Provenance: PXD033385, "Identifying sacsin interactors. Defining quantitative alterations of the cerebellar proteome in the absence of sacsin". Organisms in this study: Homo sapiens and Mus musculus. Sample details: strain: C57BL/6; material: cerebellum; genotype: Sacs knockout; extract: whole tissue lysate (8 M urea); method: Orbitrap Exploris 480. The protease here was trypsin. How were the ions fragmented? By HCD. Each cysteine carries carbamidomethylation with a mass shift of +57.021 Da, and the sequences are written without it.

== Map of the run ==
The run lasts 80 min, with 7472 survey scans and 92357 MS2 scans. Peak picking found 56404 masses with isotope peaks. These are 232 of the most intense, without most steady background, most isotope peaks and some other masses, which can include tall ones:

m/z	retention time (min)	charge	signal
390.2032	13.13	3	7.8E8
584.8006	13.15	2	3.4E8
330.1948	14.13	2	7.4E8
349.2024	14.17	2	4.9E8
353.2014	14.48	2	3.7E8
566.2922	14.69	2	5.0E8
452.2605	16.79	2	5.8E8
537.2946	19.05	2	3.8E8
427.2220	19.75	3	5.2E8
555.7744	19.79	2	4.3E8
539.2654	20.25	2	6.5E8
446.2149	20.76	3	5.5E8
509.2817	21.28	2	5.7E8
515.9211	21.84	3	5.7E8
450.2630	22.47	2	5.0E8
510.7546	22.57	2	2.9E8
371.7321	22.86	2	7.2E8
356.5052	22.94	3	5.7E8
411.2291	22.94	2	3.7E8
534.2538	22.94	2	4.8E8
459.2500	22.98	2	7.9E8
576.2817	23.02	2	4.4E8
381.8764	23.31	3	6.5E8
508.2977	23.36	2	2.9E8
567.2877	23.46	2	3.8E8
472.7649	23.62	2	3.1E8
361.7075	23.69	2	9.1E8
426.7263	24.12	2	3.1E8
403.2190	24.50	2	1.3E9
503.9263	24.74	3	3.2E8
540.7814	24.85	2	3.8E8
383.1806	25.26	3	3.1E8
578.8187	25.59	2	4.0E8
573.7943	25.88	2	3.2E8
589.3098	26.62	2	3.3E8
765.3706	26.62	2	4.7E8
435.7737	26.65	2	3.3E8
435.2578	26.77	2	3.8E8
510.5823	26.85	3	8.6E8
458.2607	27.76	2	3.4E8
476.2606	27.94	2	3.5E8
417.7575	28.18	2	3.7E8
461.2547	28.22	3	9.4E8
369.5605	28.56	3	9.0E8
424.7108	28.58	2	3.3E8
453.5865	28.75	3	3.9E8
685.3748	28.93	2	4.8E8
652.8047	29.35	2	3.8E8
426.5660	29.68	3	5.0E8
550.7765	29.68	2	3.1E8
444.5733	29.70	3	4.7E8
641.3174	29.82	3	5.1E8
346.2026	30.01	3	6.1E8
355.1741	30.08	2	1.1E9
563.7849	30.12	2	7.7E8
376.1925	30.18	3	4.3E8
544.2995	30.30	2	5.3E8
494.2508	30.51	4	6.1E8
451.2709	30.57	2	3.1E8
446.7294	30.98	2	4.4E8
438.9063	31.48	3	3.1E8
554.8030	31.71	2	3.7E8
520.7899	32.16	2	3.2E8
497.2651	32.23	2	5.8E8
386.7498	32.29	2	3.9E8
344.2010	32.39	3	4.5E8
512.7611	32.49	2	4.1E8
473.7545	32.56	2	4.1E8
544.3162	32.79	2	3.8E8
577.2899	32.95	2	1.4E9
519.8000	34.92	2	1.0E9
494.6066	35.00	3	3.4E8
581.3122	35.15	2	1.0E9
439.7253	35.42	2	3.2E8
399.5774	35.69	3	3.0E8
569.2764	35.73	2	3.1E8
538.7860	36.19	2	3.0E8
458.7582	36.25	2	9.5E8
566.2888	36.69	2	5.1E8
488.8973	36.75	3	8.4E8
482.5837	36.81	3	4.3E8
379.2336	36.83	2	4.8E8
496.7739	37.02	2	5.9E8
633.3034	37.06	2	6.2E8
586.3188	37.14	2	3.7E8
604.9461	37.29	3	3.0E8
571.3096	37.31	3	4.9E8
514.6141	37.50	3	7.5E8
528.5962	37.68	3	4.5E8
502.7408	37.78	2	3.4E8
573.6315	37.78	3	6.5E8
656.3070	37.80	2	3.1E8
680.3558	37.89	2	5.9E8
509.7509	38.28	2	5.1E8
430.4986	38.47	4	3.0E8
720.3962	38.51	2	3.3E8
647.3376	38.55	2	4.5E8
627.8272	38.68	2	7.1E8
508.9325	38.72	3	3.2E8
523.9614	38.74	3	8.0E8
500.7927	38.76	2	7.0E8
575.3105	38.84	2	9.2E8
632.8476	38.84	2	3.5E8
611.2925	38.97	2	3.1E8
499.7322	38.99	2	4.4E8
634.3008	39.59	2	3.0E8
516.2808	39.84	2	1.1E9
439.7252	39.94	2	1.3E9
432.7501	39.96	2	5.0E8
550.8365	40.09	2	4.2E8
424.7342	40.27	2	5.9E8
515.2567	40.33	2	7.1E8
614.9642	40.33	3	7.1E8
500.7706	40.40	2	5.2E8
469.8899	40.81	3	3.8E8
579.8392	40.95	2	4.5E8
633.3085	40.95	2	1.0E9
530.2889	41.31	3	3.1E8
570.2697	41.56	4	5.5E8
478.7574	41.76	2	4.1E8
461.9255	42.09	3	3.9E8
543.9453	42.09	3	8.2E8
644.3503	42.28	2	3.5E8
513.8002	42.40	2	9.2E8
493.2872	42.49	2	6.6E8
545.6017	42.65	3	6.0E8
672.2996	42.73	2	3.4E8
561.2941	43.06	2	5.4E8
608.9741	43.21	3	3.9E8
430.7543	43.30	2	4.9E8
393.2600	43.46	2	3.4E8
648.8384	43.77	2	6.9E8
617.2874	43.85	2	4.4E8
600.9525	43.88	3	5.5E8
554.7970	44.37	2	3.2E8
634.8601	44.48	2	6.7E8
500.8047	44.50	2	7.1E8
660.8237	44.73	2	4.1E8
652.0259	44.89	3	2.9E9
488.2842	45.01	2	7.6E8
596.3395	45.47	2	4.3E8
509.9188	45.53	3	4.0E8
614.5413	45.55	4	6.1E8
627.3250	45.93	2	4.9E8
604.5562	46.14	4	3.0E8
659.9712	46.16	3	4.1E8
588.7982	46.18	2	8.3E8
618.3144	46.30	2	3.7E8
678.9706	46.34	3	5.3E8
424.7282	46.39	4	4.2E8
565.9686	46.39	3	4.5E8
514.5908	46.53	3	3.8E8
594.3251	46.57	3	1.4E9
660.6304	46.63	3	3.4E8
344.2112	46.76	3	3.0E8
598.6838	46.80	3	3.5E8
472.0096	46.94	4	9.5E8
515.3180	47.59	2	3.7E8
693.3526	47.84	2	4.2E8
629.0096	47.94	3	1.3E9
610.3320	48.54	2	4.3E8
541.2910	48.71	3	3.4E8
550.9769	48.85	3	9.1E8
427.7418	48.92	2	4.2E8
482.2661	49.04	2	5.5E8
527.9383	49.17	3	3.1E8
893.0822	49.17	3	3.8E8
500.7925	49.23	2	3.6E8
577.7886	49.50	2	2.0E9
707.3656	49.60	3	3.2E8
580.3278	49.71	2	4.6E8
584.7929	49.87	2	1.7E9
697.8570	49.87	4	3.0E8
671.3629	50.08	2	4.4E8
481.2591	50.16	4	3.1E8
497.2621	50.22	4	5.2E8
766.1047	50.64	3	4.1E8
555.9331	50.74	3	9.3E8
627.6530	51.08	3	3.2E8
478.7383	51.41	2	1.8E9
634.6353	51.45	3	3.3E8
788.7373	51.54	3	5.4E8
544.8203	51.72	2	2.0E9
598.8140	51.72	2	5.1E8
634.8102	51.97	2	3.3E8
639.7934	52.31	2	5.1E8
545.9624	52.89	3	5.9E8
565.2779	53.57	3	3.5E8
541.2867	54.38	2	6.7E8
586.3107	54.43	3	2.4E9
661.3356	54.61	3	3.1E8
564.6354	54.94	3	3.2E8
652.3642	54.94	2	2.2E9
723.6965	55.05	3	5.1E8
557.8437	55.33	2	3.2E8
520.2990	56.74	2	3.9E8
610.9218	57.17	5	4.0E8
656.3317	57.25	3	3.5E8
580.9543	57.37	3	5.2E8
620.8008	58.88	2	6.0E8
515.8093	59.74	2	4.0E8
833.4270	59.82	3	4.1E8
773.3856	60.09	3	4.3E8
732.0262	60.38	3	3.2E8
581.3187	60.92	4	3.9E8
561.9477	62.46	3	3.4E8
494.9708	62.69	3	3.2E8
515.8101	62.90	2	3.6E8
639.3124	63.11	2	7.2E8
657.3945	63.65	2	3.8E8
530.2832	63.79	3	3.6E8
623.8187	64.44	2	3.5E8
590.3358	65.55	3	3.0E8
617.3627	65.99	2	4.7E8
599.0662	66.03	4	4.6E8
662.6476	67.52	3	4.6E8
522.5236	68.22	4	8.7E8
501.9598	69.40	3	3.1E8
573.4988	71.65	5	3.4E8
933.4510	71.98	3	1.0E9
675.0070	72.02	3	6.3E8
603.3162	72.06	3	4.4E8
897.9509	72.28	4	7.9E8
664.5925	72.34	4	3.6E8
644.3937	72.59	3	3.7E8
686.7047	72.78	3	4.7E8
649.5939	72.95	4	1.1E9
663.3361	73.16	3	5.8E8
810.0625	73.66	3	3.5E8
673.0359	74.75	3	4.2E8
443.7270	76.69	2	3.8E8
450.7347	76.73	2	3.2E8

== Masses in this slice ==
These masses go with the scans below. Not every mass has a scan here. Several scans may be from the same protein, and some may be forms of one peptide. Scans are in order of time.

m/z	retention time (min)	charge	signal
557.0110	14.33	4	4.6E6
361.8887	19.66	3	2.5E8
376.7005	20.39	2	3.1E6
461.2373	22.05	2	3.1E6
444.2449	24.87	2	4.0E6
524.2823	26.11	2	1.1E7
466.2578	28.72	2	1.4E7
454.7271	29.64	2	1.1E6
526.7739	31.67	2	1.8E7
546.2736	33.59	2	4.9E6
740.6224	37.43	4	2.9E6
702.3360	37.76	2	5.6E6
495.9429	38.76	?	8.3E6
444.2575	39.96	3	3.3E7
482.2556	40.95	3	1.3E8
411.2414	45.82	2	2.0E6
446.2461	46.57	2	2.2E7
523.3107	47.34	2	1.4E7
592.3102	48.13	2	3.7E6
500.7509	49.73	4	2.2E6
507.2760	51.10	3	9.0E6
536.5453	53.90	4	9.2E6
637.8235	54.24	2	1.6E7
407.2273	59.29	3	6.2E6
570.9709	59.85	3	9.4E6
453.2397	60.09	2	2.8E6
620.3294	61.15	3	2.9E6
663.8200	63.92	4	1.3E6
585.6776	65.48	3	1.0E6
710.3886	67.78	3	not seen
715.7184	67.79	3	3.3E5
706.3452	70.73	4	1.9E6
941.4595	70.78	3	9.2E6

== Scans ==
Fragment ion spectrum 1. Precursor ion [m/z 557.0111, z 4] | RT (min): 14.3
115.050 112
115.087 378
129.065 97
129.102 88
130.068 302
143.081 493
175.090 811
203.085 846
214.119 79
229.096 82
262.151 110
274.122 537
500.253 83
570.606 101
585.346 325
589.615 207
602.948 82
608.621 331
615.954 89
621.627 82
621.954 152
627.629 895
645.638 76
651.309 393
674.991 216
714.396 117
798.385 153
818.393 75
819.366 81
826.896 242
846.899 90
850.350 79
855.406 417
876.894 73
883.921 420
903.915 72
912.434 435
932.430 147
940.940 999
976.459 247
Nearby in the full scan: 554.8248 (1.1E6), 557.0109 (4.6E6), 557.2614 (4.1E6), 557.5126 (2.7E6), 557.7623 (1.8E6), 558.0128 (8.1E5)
Top hit: MAAAGGGGGGGRYYGGGNEGGRAPK
Estimated probability: 0.90
Could also be: nothing close
Peak annotations:
  940.940 y21++
  627.629 y21+++
  203.085 b2
  175.090 a2
  274.122 b3
  143.081 internal AA
  912.434 y20++
  883.921 y19++
  855.406 y18++
  651.309 y22+++
  115.087 internal AA-CO
  608.621 y20+++
  585.346 y6
  976.459 y22++
  826.896 y17++
  674.991 y23+++
  589.615 y19+++
  798.385 y16++
  932.430 y21-NH3++
  714.396 y7
  115.050 internal GG
  570.606 y18+++
  129.065 internal AG
  846.899 y18-NH3++
  129.102 y1-H2O
  500.253 y11++
  214.119 internal AAA
  818.393 y17-NH3++
  903.915 y20-NH3++

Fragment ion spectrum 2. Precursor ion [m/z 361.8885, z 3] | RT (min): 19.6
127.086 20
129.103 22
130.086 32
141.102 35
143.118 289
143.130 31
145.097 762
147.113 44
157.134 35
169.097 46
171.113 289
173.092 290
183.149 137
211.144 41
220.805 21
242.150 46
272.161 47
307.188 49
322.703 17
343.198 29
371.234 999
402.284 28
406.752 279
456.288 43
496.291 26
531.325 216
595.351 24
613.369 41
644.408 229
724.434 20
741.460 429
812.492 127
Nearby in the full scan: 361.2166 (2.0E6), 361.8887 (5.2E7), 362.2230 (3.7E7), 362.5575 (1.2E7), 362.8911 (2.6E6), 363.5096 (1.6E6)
Top hit: TAVAPIERVK
Estimated probability: 0.99
Could also be: nothing close
Peak annotations:
  371.234 y6++
  145.097 a2
  741.460 y6
  173.092 b2
  171.113 internal AV
  143.118 internal AV-CO
  406.752 y7++
  644.408 y5
  531.325 y4
  183.149 internal PI-CO
  812.492 y7
  272.161 b3
  169.097 internal AP
  242.150 internal AVA
  147.113 y1
  456.288 y8++
  211.144 internal PI
  141.102 internal AP-CO
  130.086 y1-NH3
  343.198 b4
  402.284 y3
  496.291 internal PIER
  129.103 y1-H2O
  724.434 y6-NH3

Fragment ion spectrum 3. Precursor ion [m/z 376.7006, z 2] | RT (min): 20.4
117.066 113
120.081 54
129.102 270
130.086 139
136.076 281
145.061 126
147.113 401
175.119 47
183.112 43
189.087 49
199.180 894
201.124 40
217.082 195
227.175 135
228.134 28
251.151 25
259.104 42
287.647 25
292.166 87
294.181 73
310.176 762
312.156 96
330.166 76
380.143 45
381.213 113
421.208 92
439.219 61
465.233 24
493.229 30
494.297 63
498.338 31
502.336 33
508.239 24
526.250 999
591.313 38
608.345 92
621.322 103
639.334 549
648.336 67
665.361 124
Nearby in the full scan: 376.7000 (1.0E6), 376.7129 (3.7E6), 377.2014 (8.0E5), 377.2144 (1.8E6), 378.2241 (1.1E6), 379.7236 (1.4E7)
Top hit: SGNLSFK
Estimated probability: 0.99
Could also be: nothing close
Peak annotations:
  147.113 y1
  129.102 y1-H2O
  130.086 y1-NH3
  145.061 b2
  665.361 y6
  381.213 y3
  117.066 a2
  608.345 y5
  294.181 y2
  648.336 y6-NH3
  494.297 y4
  120.081 immonium F
  259.104 b3
  591.313 y5-NH3

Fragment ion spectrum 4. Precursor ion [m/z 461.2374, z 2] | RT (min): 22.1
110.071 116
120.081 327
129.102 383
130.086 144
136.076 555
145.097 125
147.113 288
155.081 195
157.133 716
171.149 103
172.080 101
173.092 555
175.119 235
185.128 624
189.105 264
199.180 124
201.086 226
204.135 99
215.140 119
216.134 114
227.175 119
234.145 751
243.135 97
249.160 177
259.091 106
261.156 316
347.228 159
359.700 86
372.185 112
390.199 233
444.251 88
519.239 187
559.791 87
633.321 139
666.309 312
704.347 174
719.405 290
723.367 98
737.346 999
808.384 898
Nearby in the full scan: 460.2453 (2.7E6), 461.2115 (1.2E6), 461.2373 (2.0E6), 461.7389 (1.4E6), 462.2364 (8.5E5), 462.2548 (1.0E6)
Top hit: IAAFEEGGK
Estimated probability: 0.99
Could also be: nothing close
Peak annotations:
  737.346 y7
  808.384 y8
  157.133 a2
  185.128 b2
  129.102 y1-H2O
  120.081 immonium F
  261.156 y3
  666.309 y6
  147.113 y1
  390.199 y4
  519.239 y5
  130.086 y1-NH3
  372.185 y4-H2O
  259.091 internal EE
  204.135 y2

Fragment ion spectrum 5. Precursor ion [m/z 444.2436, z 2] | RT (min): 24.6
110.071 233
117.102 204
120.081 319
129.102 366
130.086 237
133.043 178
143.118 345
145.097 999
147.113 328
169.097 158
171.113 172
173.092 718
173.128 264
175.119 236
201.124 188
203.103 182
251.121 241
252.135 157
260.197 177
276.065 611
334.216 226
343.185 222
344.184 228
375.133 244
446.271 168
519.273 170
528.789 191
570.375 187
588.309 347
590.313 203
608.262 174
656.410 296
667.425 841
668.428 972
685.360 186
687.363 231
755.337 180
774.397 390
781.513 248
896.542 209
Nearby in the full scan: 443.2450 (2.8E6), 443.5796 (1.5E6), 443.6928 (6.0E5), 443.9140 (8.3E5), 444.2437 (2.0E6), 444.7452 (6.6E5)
Top hit: LGGGEVDLK
Estimated probability: 0.80
Could also be: nothing close
Peak annotations:
  774.397 y8
  129.102 y1-H2O
  143.118 a2
  147.113 y1
  130.086 y1-NH3
  260.197 y2
  171.113 b2

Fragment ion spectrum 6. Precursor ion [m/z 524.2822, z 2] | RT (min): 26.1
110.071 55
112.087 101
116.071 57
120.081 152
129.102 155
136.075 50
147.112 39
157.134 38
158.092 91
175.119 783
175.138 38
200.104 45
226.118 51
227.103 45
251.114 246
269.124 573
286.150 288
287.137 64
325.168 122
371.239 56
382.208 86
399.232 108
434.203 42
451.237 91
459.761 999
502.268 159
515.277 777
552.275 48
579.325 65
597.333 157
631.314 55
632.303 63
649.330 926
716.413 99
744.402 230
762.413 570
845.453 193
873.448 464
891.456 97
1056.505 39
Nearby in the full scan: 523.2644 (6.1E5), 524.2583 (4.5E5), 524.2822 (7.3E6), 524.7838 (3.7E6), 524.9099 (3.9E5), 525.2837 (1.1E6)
Top hit: ERIPTFER
Estimated probability: 0.99
Could also be: nothing close
Peak annotations:
  459.761 y7++
  649.330 y5
  175.119 y1
  515.277 precursor-H2O++
  269.124 b2-NH3
  762.413 y6
  873.448 b7
  286.150 b2
  744.402 b6
  845.453 a7
  597.333 b5
  120.081 immonium F
  325.168 y5++
  399.232 b3
  112.087 immonium R-NH3
  716.413 a6
  158.092 y1-NH3
  382.208 b3-NH3
  579.325 b5-H2O
  287.137 y2-NH3
  632.303 y5-NH3
  371.239 a3
  631.314 y5-H2O
  552.275 y4
  434.203 y3-NH3

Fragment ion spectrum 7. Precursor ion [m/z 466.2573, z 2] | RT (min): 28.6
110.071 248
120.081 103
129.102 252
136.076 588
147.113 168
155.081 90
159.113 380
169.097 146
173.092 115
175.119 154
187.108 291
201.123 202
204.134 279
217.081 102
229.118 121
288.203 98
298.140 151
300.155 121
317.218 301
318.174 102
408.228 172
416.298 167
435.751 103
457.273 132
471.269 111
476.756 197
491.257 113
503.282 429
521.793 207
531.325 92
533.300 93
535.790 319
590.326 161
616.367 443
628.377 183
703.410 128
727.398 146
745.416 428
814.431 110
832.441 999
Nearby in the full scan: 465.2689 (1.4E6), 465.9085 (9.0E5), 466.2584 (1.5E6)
Top hit: VSELGELGK
Estimated probability: 0.99
Could also be: nothing close
Peak annotations:
  832.441 y8
  616.367 y6
  503.282 y5
  745.416 y7
  159.113 a2
  317.218 y3
  187.108 b2
  204.134 y2
  129.102 y1-H2O
  147.113 y1
  298.140 b3-H2O
  169.097 b2-H2O
  727.398 y7-H2O
  300.155 internal ELG
  814.431 y8-H2O
  217.081 internal SE

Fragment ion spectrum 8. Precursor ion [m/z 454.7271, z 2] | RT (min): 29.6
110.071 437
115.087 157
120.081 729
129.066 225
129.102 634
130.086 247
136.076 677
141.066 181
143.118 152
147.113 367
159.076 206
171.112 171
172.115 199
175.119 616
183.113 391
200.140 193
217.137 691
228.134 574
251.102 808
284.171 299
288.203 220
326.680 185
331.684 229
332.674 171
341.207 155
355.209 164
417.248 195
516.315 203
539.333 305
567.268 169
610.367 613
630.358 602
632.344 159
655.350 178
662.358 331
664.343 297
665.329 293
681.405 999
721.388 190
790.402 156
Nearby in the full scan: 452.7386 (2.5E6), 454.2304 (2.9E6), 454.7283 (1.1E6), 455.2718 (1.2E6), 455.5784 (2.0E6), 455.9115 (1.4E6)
Top hit: DYNVEIR
Estimated probability: 0.99
Could also be: nothing close
Peak annotations:
  251.102 a2
  136.076 immonium Y
  175.119 y1
  630.358 y5
  288.203 y2
  516.315 y4
  417.248 y3

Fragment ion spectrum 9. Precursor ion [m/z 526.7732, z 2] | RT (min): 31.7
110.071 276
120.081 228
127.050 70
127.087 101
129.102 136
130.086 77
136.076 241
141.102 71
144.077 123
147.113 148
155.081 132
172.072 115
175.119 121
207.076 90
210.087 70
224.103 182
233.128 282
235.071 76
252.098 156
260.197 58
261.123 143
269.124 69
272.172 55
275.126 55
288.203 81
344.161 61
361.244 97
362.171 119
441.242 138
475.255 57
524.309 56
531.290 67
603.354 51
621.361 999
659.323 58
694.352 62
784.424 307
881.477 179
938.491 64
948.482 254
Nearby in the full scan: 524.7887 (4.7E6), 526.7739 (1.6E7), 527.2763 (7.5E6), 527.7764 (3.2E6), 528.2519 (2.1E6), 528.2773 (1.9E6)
Top hit: NGPYPYTLK
Estimated probability: 0.99
Could also be: nothing close
Peak annotations:
  621.361 y5
  784.424 y6
  233.128 internal PY-CO
  136.076 immonium Y
  881.477 y7
  252.098 b3-NH3
  147.113 y1
  261.123 internal PY
  441.242 y7++
  129.102 y1-H2O
  155.081 internal GP
  144.077 a2
  362.171 internal PYT
  172.072 b2
  127.087 internal GP-CO
  361.244 y3
  130.086 y1-NH3
  269.124 b3
  938.491 y8
  344.161 internal PYT-H2O
  260.197 y2
  475.255 internal PYTL
  524.309 y4
  603.354 y5-H2O

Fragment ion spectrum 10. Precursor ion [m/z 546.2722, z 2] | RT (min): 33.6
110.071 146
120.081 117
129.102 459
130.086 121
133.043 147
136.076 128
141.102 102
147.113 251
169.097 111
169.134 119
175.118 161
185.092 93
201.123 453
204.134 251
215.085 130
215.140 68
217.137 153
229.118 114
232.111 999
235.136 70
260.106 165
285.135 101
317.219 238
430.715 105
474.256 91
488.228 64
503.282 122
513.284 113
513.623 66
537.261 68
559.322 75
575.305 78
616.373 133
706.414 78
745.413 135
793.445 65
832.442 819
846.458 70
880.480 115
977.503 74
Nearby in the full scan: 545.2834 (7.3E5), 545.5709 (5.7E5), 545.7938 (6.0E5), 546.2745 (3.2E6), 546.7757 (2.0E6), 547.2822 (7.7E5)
Against scan 7, this peptide measures about 160.03 Da heavier. Recurring here: that scan's y1, y2, y3, y5, y6, y7 and y8.
Top hit: CVSELGELGK
Estimated probability: 0.99
Could also be: nothing close
Peak annotations:
  232.111 a2
  832.442 y8
  129.102 y1-H2O
  204.134 y2
  147.113 y1
  317.219 y3
  260.106 b2
  133.043 a1
  745.413 y7
  616.373 y6
  503.282 y5
  130.086 y1-NH3

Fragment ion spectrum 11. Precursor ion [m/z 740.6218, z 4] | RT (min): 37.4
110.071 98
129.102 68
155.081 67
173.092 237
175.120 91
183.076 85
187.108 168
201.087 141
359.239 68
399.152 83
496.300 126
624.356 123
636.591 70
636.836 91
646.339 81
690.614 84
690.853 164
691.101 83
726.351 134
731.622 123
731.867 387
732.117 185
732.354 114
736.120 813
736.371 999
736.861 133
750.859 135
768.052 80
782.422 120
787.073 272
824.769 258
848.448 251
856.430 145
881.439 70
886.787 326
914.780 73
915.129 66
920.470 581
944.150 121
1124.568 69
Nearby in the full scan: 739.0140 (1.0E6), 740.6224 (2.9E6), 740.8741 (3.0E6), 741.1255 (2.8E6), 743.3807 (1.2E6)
Top hit: EATDAIGHLDRQQREDITQSAQHALR
Estimated probability: 0.99
Could also be: nothing close
Peak annotations:
  736.371 precursor-NH3++++
  736.120 precursor-H2O++++
  920.470 y24+++
  886.787 y23+++
  787.073 y20+++
  824.769 y21+++
  848.448 y22+++
  173.092 a2
  201.087 b2
  496.300 y4
  624.356 y5
  944.150 y25+++
  782.422 y7
  110.071 immonium H
  175.120 y1
  183.076 b2-H2O
  399.152 b4-H2O
  646.339 y16+++
  768.052 y19+++
  359.239 y3

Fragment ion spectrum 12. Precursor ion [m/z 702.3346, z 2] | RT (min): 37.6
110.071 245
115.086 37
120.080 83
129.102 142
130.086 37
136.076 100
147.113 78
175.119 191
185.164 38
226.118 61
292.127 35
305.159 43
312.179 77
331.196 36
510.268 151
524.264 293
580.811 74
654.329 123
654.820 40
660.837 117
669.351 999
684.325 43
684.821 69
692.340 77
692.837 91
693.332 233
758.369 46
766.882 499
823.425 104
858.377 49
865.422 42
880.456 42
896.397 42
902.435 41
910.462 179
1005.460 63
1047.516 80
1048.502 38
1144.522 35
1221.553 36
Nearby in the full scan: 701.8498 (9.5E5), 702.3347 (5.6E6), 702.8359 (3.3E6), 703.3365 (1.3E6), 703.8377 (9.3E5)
Top hit: QNRFNVYCFR
Estimated probability: 0.90
Could also be: nothing close
Peak annotations:
  693.332 precursor-H2O++
  175.119 y1
  136.076 immonium Y
  120.080 immonium F
  1005.460 y7
  858.377 y6
  305.159 y2-NH3
  1144.522 y8-NH3

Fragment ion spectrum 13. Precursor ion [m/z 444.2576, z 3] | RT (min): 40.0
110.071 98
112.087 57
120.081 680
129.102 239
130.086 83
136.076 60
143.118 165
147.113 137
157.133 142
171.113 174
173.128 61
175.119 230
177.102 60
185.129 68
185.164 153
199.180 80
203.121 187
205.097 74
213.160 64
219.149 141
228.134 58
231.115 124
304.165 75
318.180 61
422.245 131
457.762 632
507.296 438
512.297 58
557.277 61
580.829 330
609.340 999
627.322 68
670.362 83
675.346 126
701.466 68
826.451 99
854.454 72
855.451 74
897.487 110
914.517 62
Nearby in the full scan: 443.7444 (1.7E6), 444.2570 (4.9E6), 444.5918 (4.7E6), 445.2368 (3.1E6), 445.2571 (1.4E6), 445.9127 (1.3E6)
Top hit: LGFVAGVINRER
Estimated probability: 0.99
Could also be: nothing close
Peak annotations:
  609.340 y11++
  120.081 immonium F
  457.762 y8++
  507.296 y9++
  580.829 y10++
  175.119 y1
  171.113 b2
  143.118 a2
  185.164 internal VI-CO
  422.245 y7++
  897.487 y8-NH3
  826.451 y7-NH3
  670.362 y5-NH3
  304.165 y2
  205.097 internal GF
  213.160 internal VI
  914.517 y8
  318.180 b3
  557.277 y4-NH3
  177.102 internal GF-CO
  228.134 internal IN
  112.087 immonium R-NH3

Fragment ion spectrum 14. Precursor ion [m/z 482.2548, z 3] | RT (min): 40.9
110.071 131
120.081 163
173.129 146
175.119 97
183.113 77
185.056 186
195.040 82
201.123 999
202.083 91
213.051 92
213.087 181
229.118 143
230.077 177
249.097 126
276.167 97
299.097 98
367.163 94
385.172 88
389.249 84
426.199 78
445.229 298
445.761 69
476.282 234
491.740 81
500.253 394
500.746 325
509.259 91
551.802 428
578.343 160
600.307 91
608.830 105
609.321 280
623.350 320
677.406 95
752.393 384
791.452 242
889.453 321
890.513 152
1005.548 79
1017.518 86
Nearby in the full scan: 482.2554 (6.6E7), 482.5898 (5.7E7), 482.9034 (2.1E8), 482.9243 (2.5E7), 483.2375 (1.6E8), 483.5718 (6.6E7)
Top hit: DLNPDVNVFQRK
Estimated probability: 0.99
Could also be: nothing close
Peak annotations:
  201.123 a2
  551.802 y9++
  791.452 y6
  120.081 immonium F
  578.343 y4
  890.513 y7
  229.118 b2
  608.830 y10++
  677.406 y5
  600.307 y10-NH3++
  1005.548 y8
  426.199 internal NPDV
  445.761 y7++
Looks chimeric with: DNSIQHEFSLTR/3 at m/z 482.90, with y1 175.119, b2 230.077, y2 276.167, y3 389.249, y4 476.282, y5 623.350, y6 752.393, y7 889.453

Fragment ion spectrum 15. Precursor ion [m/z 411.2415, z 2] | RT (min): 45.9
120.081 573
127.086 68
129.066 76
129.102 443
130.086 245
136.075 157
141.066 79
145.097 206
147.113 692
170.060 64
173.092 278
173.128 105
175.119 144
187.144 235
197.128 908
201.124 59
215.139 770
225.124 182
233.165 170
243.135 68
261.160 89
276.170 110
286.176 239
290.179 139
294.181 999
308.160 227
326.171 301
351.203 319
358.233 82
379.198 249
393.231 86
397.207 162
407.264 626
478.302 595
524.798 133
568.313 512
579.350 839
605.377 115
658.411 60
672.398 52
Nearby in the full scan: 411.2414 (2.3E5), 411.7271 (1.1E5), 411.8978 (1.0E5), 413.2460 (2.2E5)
Top hit: ELTALFK
Estimated probability: 0.90
Could also be: nothing close
Peak annotations:
  294.181 y2
  579.350 y5
  215.139 a2
  147.113 y1
  407.264 y3
  478.302 y4
  120.081 immonium F
  129.102 y1-H2O
  326.171 b3-H2O
  173.092 internal TA
  130.086 y1-NH3
  286.176 internal LTA
  145.097 internal TA-CO
  225.124 b2-H2O
  233.165 internal LF-CO
  397.207 b4-H2O
  290.179 y5++
  276.170 y2-H2O
  261.160 internal LF
  243.135 b2

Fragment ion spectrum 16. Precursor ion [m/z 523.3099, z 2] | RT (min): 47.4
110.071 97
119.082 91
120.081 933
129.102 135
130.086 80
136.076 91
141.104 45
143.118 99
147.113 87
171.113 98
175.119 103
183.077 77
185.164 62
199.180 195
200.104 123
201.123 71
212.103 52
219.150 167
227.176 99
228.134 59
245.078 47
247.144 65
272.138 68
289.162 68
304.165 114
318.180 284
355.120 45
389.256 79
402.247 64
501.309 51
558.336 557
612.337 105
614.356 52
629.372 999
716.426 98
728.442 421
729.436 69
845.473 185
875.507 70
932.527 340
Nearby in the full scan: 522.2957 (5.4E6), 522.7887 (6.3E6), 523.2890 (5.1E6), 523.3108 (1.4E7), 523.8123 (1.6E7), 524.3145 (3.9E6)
Compared with scan 13, this peptide measures about 285.15 Da lighter. Recurring here: scan 13's b2, b3 and y1. Shifted by that mass: scan 13's y8 to 629.372 (y6 here).
Top hit: LGFVAGVINR
Estimated probability: 0.99
Could also be: nothing close
Peak annotations:
  629.372 y6
  120.081 immonium F
  558.336 y5
  728.442 y7
  932.527 y9
  318.180 b3
  219.150 internal FV-CO
  304.165 internal GFV
  612.337 y6-NH3
  175.119 y1
  143.118 a2
  171.113 b2
  875.507 y8
  272.138 y2-NH3
  289.162 y2
  247.144 internal FV
  402.247 y3
  228.134 internal IN
  501.309 y4

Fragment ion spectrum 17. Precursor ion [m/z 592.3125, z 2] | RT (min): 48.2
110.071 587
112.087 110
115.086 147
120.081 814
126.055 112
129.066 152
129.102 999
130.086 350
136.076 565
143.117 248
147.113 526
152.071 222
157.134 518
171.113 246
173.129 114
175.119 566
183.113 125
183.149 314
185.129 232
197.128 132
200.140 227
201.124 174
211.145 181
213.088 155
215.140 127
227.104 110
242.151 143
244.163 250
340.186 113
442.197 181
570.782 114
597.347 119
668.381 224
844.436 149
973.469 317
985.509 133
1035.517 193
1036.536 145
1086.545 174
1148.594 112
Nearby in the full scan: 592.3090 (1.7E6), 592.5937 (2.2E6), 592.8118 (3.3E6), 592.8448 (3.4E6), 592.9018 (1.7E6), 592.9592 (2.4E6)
Top hit: PLELELCPGR
Estimated probability: 0.90
Could also be: nothing close
Peak annotations:
  175.119 y1
  973.469 y8
  183.149 a2
  211.145 b2
  844.436 y7
  340.186 b3
  112.087 immonium R-NH3

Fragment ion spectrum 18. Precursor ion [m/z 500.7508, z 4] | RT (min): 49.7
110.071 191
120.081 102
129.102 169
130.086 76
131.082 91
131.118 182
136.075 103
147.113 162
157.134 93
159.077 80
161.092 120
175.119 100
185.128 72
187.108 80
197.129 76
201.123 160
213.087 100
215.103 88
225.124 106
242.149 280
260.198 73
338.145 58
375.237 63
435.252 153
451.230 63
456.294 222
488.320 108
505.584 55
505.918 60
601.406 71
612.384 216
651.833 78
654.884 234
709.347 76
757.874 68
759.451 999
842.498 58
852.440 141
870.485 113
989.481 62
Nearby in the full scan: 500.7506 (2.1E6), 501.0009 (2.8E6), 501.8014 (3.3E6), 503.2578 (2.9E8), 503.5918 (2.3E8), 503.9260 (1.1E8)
Top hit: VDISAPDVDVHGPDWHLK
Estimated probability: 0.90
Could also be: nothing close
Peak annotations:
  110.071 immonium H
  129.102 y1-H2O
  147.113 y1
  852.440 y7
  215.103 b2
  187.108 a2
  130.086 y1-NH3
  260.198 y2
  757.874 y13++
  451.230 internal VDVH
  989.481 y8
  505.918 y13+++ iso1
  505.584 y13+++

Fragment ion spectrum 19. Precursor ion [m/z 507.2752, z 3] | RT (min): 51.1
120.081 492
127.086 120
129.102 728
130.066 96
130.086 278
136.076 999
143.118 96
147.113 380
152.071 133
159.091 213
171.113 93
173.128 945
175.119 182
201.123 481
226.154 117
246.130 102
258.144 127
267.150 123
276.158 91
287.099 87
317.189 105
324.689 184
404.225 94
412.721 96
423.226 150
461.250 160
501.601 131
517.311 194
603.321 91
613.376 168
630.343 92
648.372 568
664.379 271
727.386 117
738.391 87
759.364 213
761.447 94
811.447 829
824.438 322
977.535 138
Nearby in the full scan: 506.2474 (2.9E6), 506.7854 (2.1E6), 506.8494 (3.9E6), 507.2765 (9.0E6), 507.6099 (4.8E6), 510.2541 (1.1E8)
Top hit: KWDLSELPKFEK
Estimated probability: 0.99
Could also be: nothing close
Peak annotations:
  129.102 y1-H2O
  648.372 y5
  120.081 immonium F
  147.113 y1
  130.086 y1-NH3
  759.364 b6
  159.091 immonium W
  324.689 y5++
  423.226 y3
  977.535 y8
  501.601 precursor-NH3+++
  258.144 y2-H2O
  130.066 y2-NH3++
  761.447 y6
  276.158 y2
  603.321 y10++

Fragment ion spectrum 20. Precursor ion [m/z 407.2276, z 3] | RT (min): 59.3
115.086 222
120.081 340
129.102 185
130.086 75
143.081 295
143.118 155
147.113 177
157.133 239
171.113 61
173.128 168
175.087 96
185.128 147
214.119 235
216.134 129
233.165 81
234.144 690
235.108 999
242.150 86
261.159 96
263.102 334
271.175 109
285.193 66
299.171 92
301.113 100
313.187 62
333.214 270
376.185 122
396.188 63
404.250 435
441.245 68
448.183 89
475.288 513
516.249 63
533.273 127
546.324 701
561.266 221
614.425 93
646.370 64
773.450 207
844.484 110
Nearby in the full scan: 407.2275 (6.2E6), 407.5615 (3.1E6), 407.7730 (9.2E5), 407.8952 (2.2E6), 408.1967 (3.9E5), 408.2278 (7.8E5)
Top hit: DFLAGGIAAAVSK
Estimated probability: 0.99
Could also be: nothing close
Peak annotations:
  235.108 a2
  546.324 y6
  234.144 y2
  475.288 y5
  404.250 y4
  120.081 immonium F
  263.102 b2
  143.081 internal AA
  333.214 y3
  157.133 internal LA-CO
  214.119 internal AAA
  115.086 internal AA-CO
  561.266 b6
  773.450 y9
  129.102 y1-H2O
  147.113 y1
  143.118 internal GI-CO
  185.128 internal LA
  216.134 y2-H2O
  533.273 a6
  376.185 b3
  844.484 y10
  261.159 internal FL
  299.171 internal LAGG
  242.150 internal LAG
  233.165 internal FL-CO
  130.086 y1-NH3
  313.187 internal GIAA
  171.113 internal GI

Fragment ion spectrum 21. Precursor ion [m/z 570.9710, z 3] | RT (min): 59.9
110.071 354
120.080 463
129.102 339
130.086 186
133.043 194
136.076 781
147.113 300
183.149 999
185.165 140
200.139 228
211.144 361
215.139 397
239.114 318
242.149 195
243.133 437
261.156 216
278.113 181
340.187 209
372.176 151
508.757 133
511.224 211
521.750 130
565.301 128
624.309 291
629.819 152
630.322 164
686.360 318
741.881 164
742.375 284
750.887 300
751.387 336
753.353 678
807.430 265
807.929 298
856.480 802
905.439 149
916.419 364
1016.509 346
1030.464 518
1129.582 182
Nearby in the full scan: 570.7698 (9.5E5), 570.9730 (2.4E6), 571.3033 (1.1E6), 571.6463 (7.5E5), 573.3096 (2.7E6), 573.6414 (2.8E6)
Top hit: PLELELCPGRWVGGK
Estimated probability: 0.99
Could also be: nothing close
Peak annotations:
  183.149 a2
  856.480 y8
  243.133 internal LE
  215.139 internal LE-CO
  211.144 b2
  1016.509 y9
  129.102 y1-H2O
  751.387 y13++ iso1
  686.360 y12++
  147.113 y1
  750.887 y13++
  807.929 y14++ iso1
  742.375 y13-NH3++
  807.430 y14++
  261.156 y3
  340.187 b3
  133.043 immonium C(cam)
  130.086 y1-NH3
  1129.582 y10
  741.881 y13-H2O++
  630.322 y11++ iso1
  629.819 y11++
  372.176 internal ELE
  508.757 y9++
  565.301 y10++

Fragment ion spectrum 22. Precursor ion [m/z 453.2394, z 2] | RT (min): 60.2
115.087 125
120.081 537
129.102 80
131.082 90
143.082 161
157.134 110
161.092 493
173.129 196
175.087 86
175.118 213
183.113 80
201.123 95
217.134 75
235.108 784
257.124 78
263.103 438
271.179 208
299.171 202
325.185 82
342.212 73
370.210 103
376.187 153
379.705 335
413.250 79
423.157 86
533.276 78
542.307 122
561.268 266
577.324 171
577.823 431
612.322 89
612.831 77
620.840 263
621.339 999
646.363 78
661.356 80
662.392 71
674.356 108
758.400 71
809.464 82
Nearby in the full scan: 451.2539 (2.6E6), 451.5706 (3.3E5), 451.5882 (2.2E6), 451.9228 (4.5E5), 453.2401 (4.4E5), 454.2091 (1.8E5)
Against scan 20, the neutral mass is about 314.20 Da lighter. The peaks in common include scan 20's b2, b3 and b6. Shifted by that mass: scan 20's y5 to 161.092 (y2 here).
Top hit: DFLAGGIAAA
Estimated probability: 0.99
Could also be: nothing close
Peak annotations:
  235.108 a2
  120.081 immonium F
  161.092 y2
  263.103 b2
  561.268 b6
  299.171 internal LAGG
  143.082 y2-H2O
  376.187 b3
  674.356 b7
  533.276 a6

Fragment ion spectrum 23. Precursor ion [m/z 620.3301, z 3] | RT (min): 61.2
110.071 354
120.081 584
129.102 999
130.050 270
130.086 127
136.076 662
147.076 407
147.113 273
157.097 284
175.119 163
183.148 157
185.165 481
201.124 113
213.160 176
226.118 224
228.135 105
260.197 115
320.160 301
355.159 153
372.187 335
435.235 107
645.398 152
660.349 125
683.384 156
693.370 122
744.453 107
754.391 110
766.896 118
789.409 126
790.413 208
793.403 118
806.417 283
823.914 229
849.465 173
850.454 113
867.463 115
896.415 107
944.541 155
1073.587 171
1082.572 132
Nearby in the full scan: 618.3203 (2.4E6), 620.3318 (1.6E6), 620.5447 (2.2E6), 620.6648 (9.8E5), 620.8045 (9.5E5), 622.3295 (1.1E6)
Top hit: VLNTGSDVEEAVADALKK
Estimated probability: 0.90
Could also be: nothing close
Peak annotations:
  129.102 y1-H2O
  185.165 a2
  147.113 y1
  823.914 y16++
  213.160 b2
  1073.587 y10
  944.541 y9
  645.398 y6
  130.086 y1-NH3
  766.896 y15++
  744.453 y7

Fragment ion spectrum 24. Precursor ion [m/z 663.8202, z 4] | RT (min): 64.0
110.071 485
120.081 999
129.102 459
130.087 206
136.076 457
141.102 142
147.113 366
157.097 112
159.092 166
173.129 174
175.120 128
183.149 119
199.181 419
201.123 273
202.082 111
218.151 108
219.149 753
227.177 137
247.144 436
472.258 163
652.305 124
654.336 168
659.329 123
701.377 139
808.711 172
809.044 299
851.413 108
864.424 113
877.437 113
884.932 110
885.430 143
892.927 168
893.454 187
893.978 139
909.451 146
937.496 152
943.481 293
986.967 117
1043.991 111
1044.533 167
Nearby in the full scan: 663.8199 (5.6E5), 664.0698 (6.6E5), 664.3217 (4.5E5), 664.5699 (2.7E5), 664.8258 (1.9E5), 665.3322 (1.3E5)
Top hit: VFVGYNSTGAELRHW[Dioxidation]SDMLANPR
Estimated probability: 0.35
Could also be: nothing close
Peak annotations:
  120.081 immonium F
  219.149 a2
  110.071 immonium H
  129.102 internal VG-CO
  136.076 immonium Y
  247.144 b2
  892.927 y15++
  159.092 immonium W
  885.430 y8-H2O
  701.377 y6
  175.120 y1
  986.967 y17++
  864.424 y14++
  157.097 internal VG
  202.082 internal NS
  1043.991 y18++

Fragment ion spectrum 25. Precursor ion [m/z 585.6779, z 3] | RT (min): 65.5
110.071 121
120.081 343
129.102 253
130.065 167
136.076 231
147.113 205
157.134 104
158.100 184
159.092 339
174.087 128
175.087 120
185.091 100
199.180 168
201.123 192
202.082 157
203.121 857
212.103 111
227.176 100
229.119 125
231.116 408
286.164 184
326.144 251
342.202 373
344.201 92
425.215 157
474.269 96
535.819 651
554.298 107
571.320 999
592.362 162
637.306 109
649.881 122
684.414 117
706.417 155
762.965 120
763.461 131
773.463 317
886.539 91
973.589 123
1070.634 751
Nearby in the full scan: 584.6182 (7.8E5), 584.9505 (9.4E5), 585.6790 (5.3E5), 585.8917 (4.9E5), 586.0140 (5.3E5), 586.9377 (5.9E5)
Top hit: MVLLDLPSIGSQVVRK
Estimated probability: 0.99
Could also be: nothing close
Peak annotations:
  203.121 a2
  1070.634 y10
  535.819 y10++
  231.116 b2
  342.202 internal LLD
  773.463 y7
  129.102 y1-H2O
  147.113 y1
  201.123 internal SI
  199.180 internal LL-CO
  592.362 y11++
  706.417 y13++
  763.461 y14++ iso1
  229.119 internal LD
  973.589 y9
  649.881 y12++
  762.965 y14++
  554.298 b5-H2O
  185.091 internal PS
  227.176 internal LL
  344.201 b3
  886.539 y8

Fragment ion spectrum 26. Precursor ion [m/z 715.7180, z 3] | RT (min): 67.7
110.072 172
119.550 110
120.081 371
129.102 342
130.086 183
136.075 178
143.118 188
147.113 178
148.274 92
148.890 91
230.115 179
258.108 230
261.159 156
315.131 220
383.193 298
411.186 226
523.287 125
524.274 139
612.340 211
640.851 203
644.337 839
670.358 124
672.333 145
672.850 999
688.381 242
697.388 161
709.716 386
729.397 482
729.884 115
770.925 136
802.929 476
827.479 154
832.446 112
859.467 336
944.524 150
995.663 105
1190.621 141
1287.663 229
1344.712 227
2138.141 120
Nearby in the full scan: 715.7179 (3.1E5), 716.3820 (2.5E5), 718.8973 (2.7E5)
Top hit: QEGIIFIGPPSSAIRDM[Oxidation]GIK
Estimated probability: 0.90
Could also be: nothing close
Peak annotations:
  672.850 y13++
  644.337 y12++
  729.397 y14++
  802.929 y15++
  709.716 precursor-H2O+++
  120.081 immonium F
  129.102 y1-H2O
  859.467 y16++
  258.108 b2
  1287.663 y12
  1344.712 y13
  411.186 b4-NH3
  315.131 b3
  612.340 y12-CH4SO++
  640.851 y13-CH4SO++
  130.086 y1-NH3
  230.115 a2
  147.113 y1
  261.159 internal IF
  944.524 y18++
  1190.621 y11
  524.274 b5-NH3
  770.925 y15-CH4SO++
  523.287 b5-H2O
  670.358 b6-H2O
  832.446 b16-H2O++

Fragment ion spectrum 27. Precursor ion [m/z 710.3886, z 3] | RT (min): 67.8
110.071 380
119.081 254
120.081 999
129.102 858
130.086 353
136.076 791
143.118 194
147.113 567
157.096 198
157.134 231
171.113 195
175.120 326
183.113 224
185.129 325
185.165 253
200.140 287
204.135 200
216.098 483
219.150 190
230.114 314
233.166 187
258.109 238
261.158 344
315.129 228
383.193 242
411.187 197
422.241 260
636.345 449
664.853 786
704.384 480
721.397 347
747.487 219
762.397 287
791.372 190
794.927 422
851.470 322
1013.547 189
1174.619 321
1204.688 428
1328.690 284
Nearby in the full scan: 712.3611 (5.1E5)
Relative to scan 26, this peptide measures about 15.99 Da lighter. The peaks in common include scan 26's b2, b3 and y1. Moved by the same mass, divided by the ion's charge: that scan's y11 to 1174.619, y12++ to 636.345, y13++ to 664.853, y14++ to 721.397, y15++ to 794.927.
Top hit: QEGIIFIGPPSSAIRDMGIK
Estimated probability: 0.90
Could also be: nothing close
Peak annotations:
  120.081 immonium F
  129.102 y1-H2O
  664.853 y13++
  147.113 y1
  704.384 precursor-H2O+++
  636.345 y12++
  794.927 y15++
  130.086 y1-NH3
  721.397 y14++
  261.158 internal IF
  185.129 internal AI
  851.470 y16++
  1174.619 y11
  230.114 a2
  1328.690 y13
  258.109 b2
  157.134 internal AI-CO
  315.129 b3
  411.187 b4-NH3
  171.113 internal GI
  143.118 internal GI-CO
  233.166 internal IF-CO

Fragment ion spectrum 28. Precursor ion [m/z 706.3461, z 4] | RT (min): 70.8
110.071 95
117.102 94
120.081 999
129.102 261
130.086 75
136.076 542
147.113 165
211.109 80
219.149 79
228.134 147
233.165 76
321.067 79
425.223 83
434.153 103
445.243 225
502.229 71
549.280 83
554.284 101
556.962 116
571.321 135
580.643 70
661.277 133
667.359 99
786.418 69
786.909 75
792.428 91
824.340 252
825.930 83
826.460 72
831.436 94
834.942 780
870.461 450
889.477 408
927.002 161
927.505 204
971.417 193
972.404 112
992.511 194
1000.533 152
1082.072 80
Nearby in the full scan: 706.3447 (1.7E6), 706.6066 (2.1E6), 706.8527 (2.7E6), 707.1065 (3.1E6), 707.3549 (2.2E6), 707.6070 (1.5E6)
Top hit: KNTLNPYYNESFSFEVPFEQIQK
Estimated probability: 0.60
Could also be: nothing close
Peak annotations:
  120.081 immonium F
  136.076 immonium Y
  889.477 y7
  129.102 y1-H2O
  445.243 y7++
  147.113 y1
  571.321 b5
  831.436 b7
  792.428 y6
  130.086 y1-NH3
  502.229 internal PFEQ

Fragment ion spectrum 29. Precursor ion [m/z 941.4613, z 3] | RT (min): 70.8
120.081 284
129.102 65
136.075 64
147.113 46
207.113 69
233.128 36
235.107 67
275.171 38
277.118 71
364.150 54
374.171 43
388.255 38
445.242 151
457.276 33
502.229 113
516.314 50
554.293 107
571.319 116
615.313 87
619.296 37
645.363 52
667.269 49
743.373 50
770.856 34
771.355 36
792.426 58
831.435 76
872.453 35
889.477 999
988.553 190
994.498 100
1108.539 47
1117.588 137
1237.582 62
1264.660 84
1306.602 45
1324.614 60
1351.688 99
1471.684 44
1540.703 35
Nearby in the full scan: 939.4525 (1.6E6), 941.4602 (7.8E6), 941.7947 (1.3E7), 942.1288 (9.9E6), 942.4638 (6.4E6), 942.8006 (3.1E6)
Top hit: KNTLNPYYNESFSFEVPFEQIQK
Estimated probability: 0.99
Could also be: nothing close
Peak annotations:
  889.477 y7
  120.081 immonium F
  988.553 y8
  445.242 y7++
  1117.588 y9
  571.319 b5
  502.229 internal PFEQ
  554.293 b5-NH3
  994.498 b8
  1351.688 y11
  615.313 internal PFEQI
  1264.660 y10
  831.435 b7
  277.118 internal FE
  207.113 internal SF-CO
  235.107 internal SF
  129.102 y1-H2O
  136.075 immonium Y
  1237.582 b10
  1324.614 b11
  792.426 y6
  364.150 internal ESF
  516.314 y4
  743.373 internal PFEQIQ
  667.269 internal PYYNE
  1108.539 b9
  147.113 y1
  1306.602 b11-H2O
  1471.684 b12
  374.171 internal PFE
  388.255 y3
  275.171 y2
  619.296 b10++
  771.355 b13-NH3++
  872.453 y7-NH3
  1540.703 b13-H2O
  770.856 b13-H2O++
  457.276 b4

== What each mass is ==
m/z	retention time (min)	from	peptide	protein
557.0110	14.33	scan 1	MAAAGGGGGGGRYYGGGNEGGRAPK	Hnrnpl
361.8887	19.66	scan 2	TAVAPIERVK	Slc25a4 (or a close relative)
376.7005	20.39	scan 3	SGNLSFK	Gnpda2
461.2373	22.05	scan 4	IAAFEEGGK	Plcb3
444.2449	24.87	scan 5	LGGGEVDLK (uncertain)	Ahnak, if the peptide is right
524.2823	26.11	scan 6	ERIPTFER	Atp6v0a1
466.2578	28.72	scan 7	VSELGELGK	Atp6v0a1
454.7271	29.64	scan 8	DYNVEIR	Nudt2
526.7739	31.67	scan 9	NGPYPYTLK	Hnrnpl
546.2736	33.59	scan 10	CVSELGELGK	Atp6v0a1
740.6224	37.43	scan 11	EATDAIGHLDRQQREDITQSAQHALR	Ilf3
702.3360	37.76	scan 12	QNRFNVYCFR	Bcan
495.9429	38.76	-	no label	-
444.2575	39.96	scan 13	LGFVAGVINRER	Atp6v0a1
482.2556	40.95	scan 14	DLNPDVNVFQRK	Atp6v0a1
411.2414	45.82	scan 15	ELTALFK	Asap2
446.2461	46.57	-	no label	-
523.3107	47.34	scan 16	LGFVAGVINR	Atp6v0a1
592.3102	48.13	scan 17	PLELELCPGR	Nans
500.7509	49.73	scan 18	VDISAPDVDVHGPDWHLK	Ahnak
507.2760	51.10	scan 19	KWDLSELPKFEK	Ddx17
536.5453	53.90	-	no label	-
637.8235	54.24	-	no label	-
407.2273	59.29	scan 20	DFLAGGIAAAVSK	Slc25a4
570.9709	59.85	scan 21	PLELELCPGRWVGGK	Nans
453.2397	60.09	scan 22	DFLAGGIAAA	Slc25a4 (or a close relative)
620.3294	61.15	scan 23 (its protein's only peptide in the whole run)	VLNTGSDVEEAVADALKK	CLASP2 (rests on one peptide)
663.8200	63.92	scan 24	VFVGYNSTGAELRHW[Dioxidation]SDMLANPR (only a guess)	Syt1, if the peptide is right
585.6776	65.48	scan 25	MVLLDLPSIGSQVVRK	Vps53
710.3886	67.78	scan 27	QEGIIFIGPPSSAIRDMGIK	Mccc1
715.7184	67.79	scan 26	QEGIIFIGPPSSAIRDM[Oxidation]GIK	Mccc1
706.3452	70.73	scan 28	KNTLNPYYNESFSFEVPFEQIQK (uncertain)	Syt1, if the peptide is right
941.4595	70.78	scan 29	KNTLNPYYNESFSFEVPFEQIQK	Syt1

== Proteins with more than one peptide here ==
- Scans 1 and 9: 2 peptides of Heterogeneous nuclear ribonucleoprotein L (Hnrnpl, Q8R081). These scans cover residues 35-59 and 568-576 of its 586 residues.
- Scans 2, 20 and 22: 3 peptides of ADP/ATP translocase 1 (Slc25a4, P48962). These scans cover residues 11-33 of its 298 residues. 2 of the peptides could also come from a close relative.
- Scans 6, 7, 10, 13, 14 and 16: 6 peptides of V-type proton ATPase 116 kDa subunit a 1 (Atp6v0a1, Q9Z1G4). These scans cover residues 25-34, 39-50 and 175-192 of its 839 residues.
- Scans 17 and 21: 2 peptides of N-acetylneuraminate-9-phosphate synthase (Nans, Q99J77). These scans cover residues 2-16 of its 359 residues.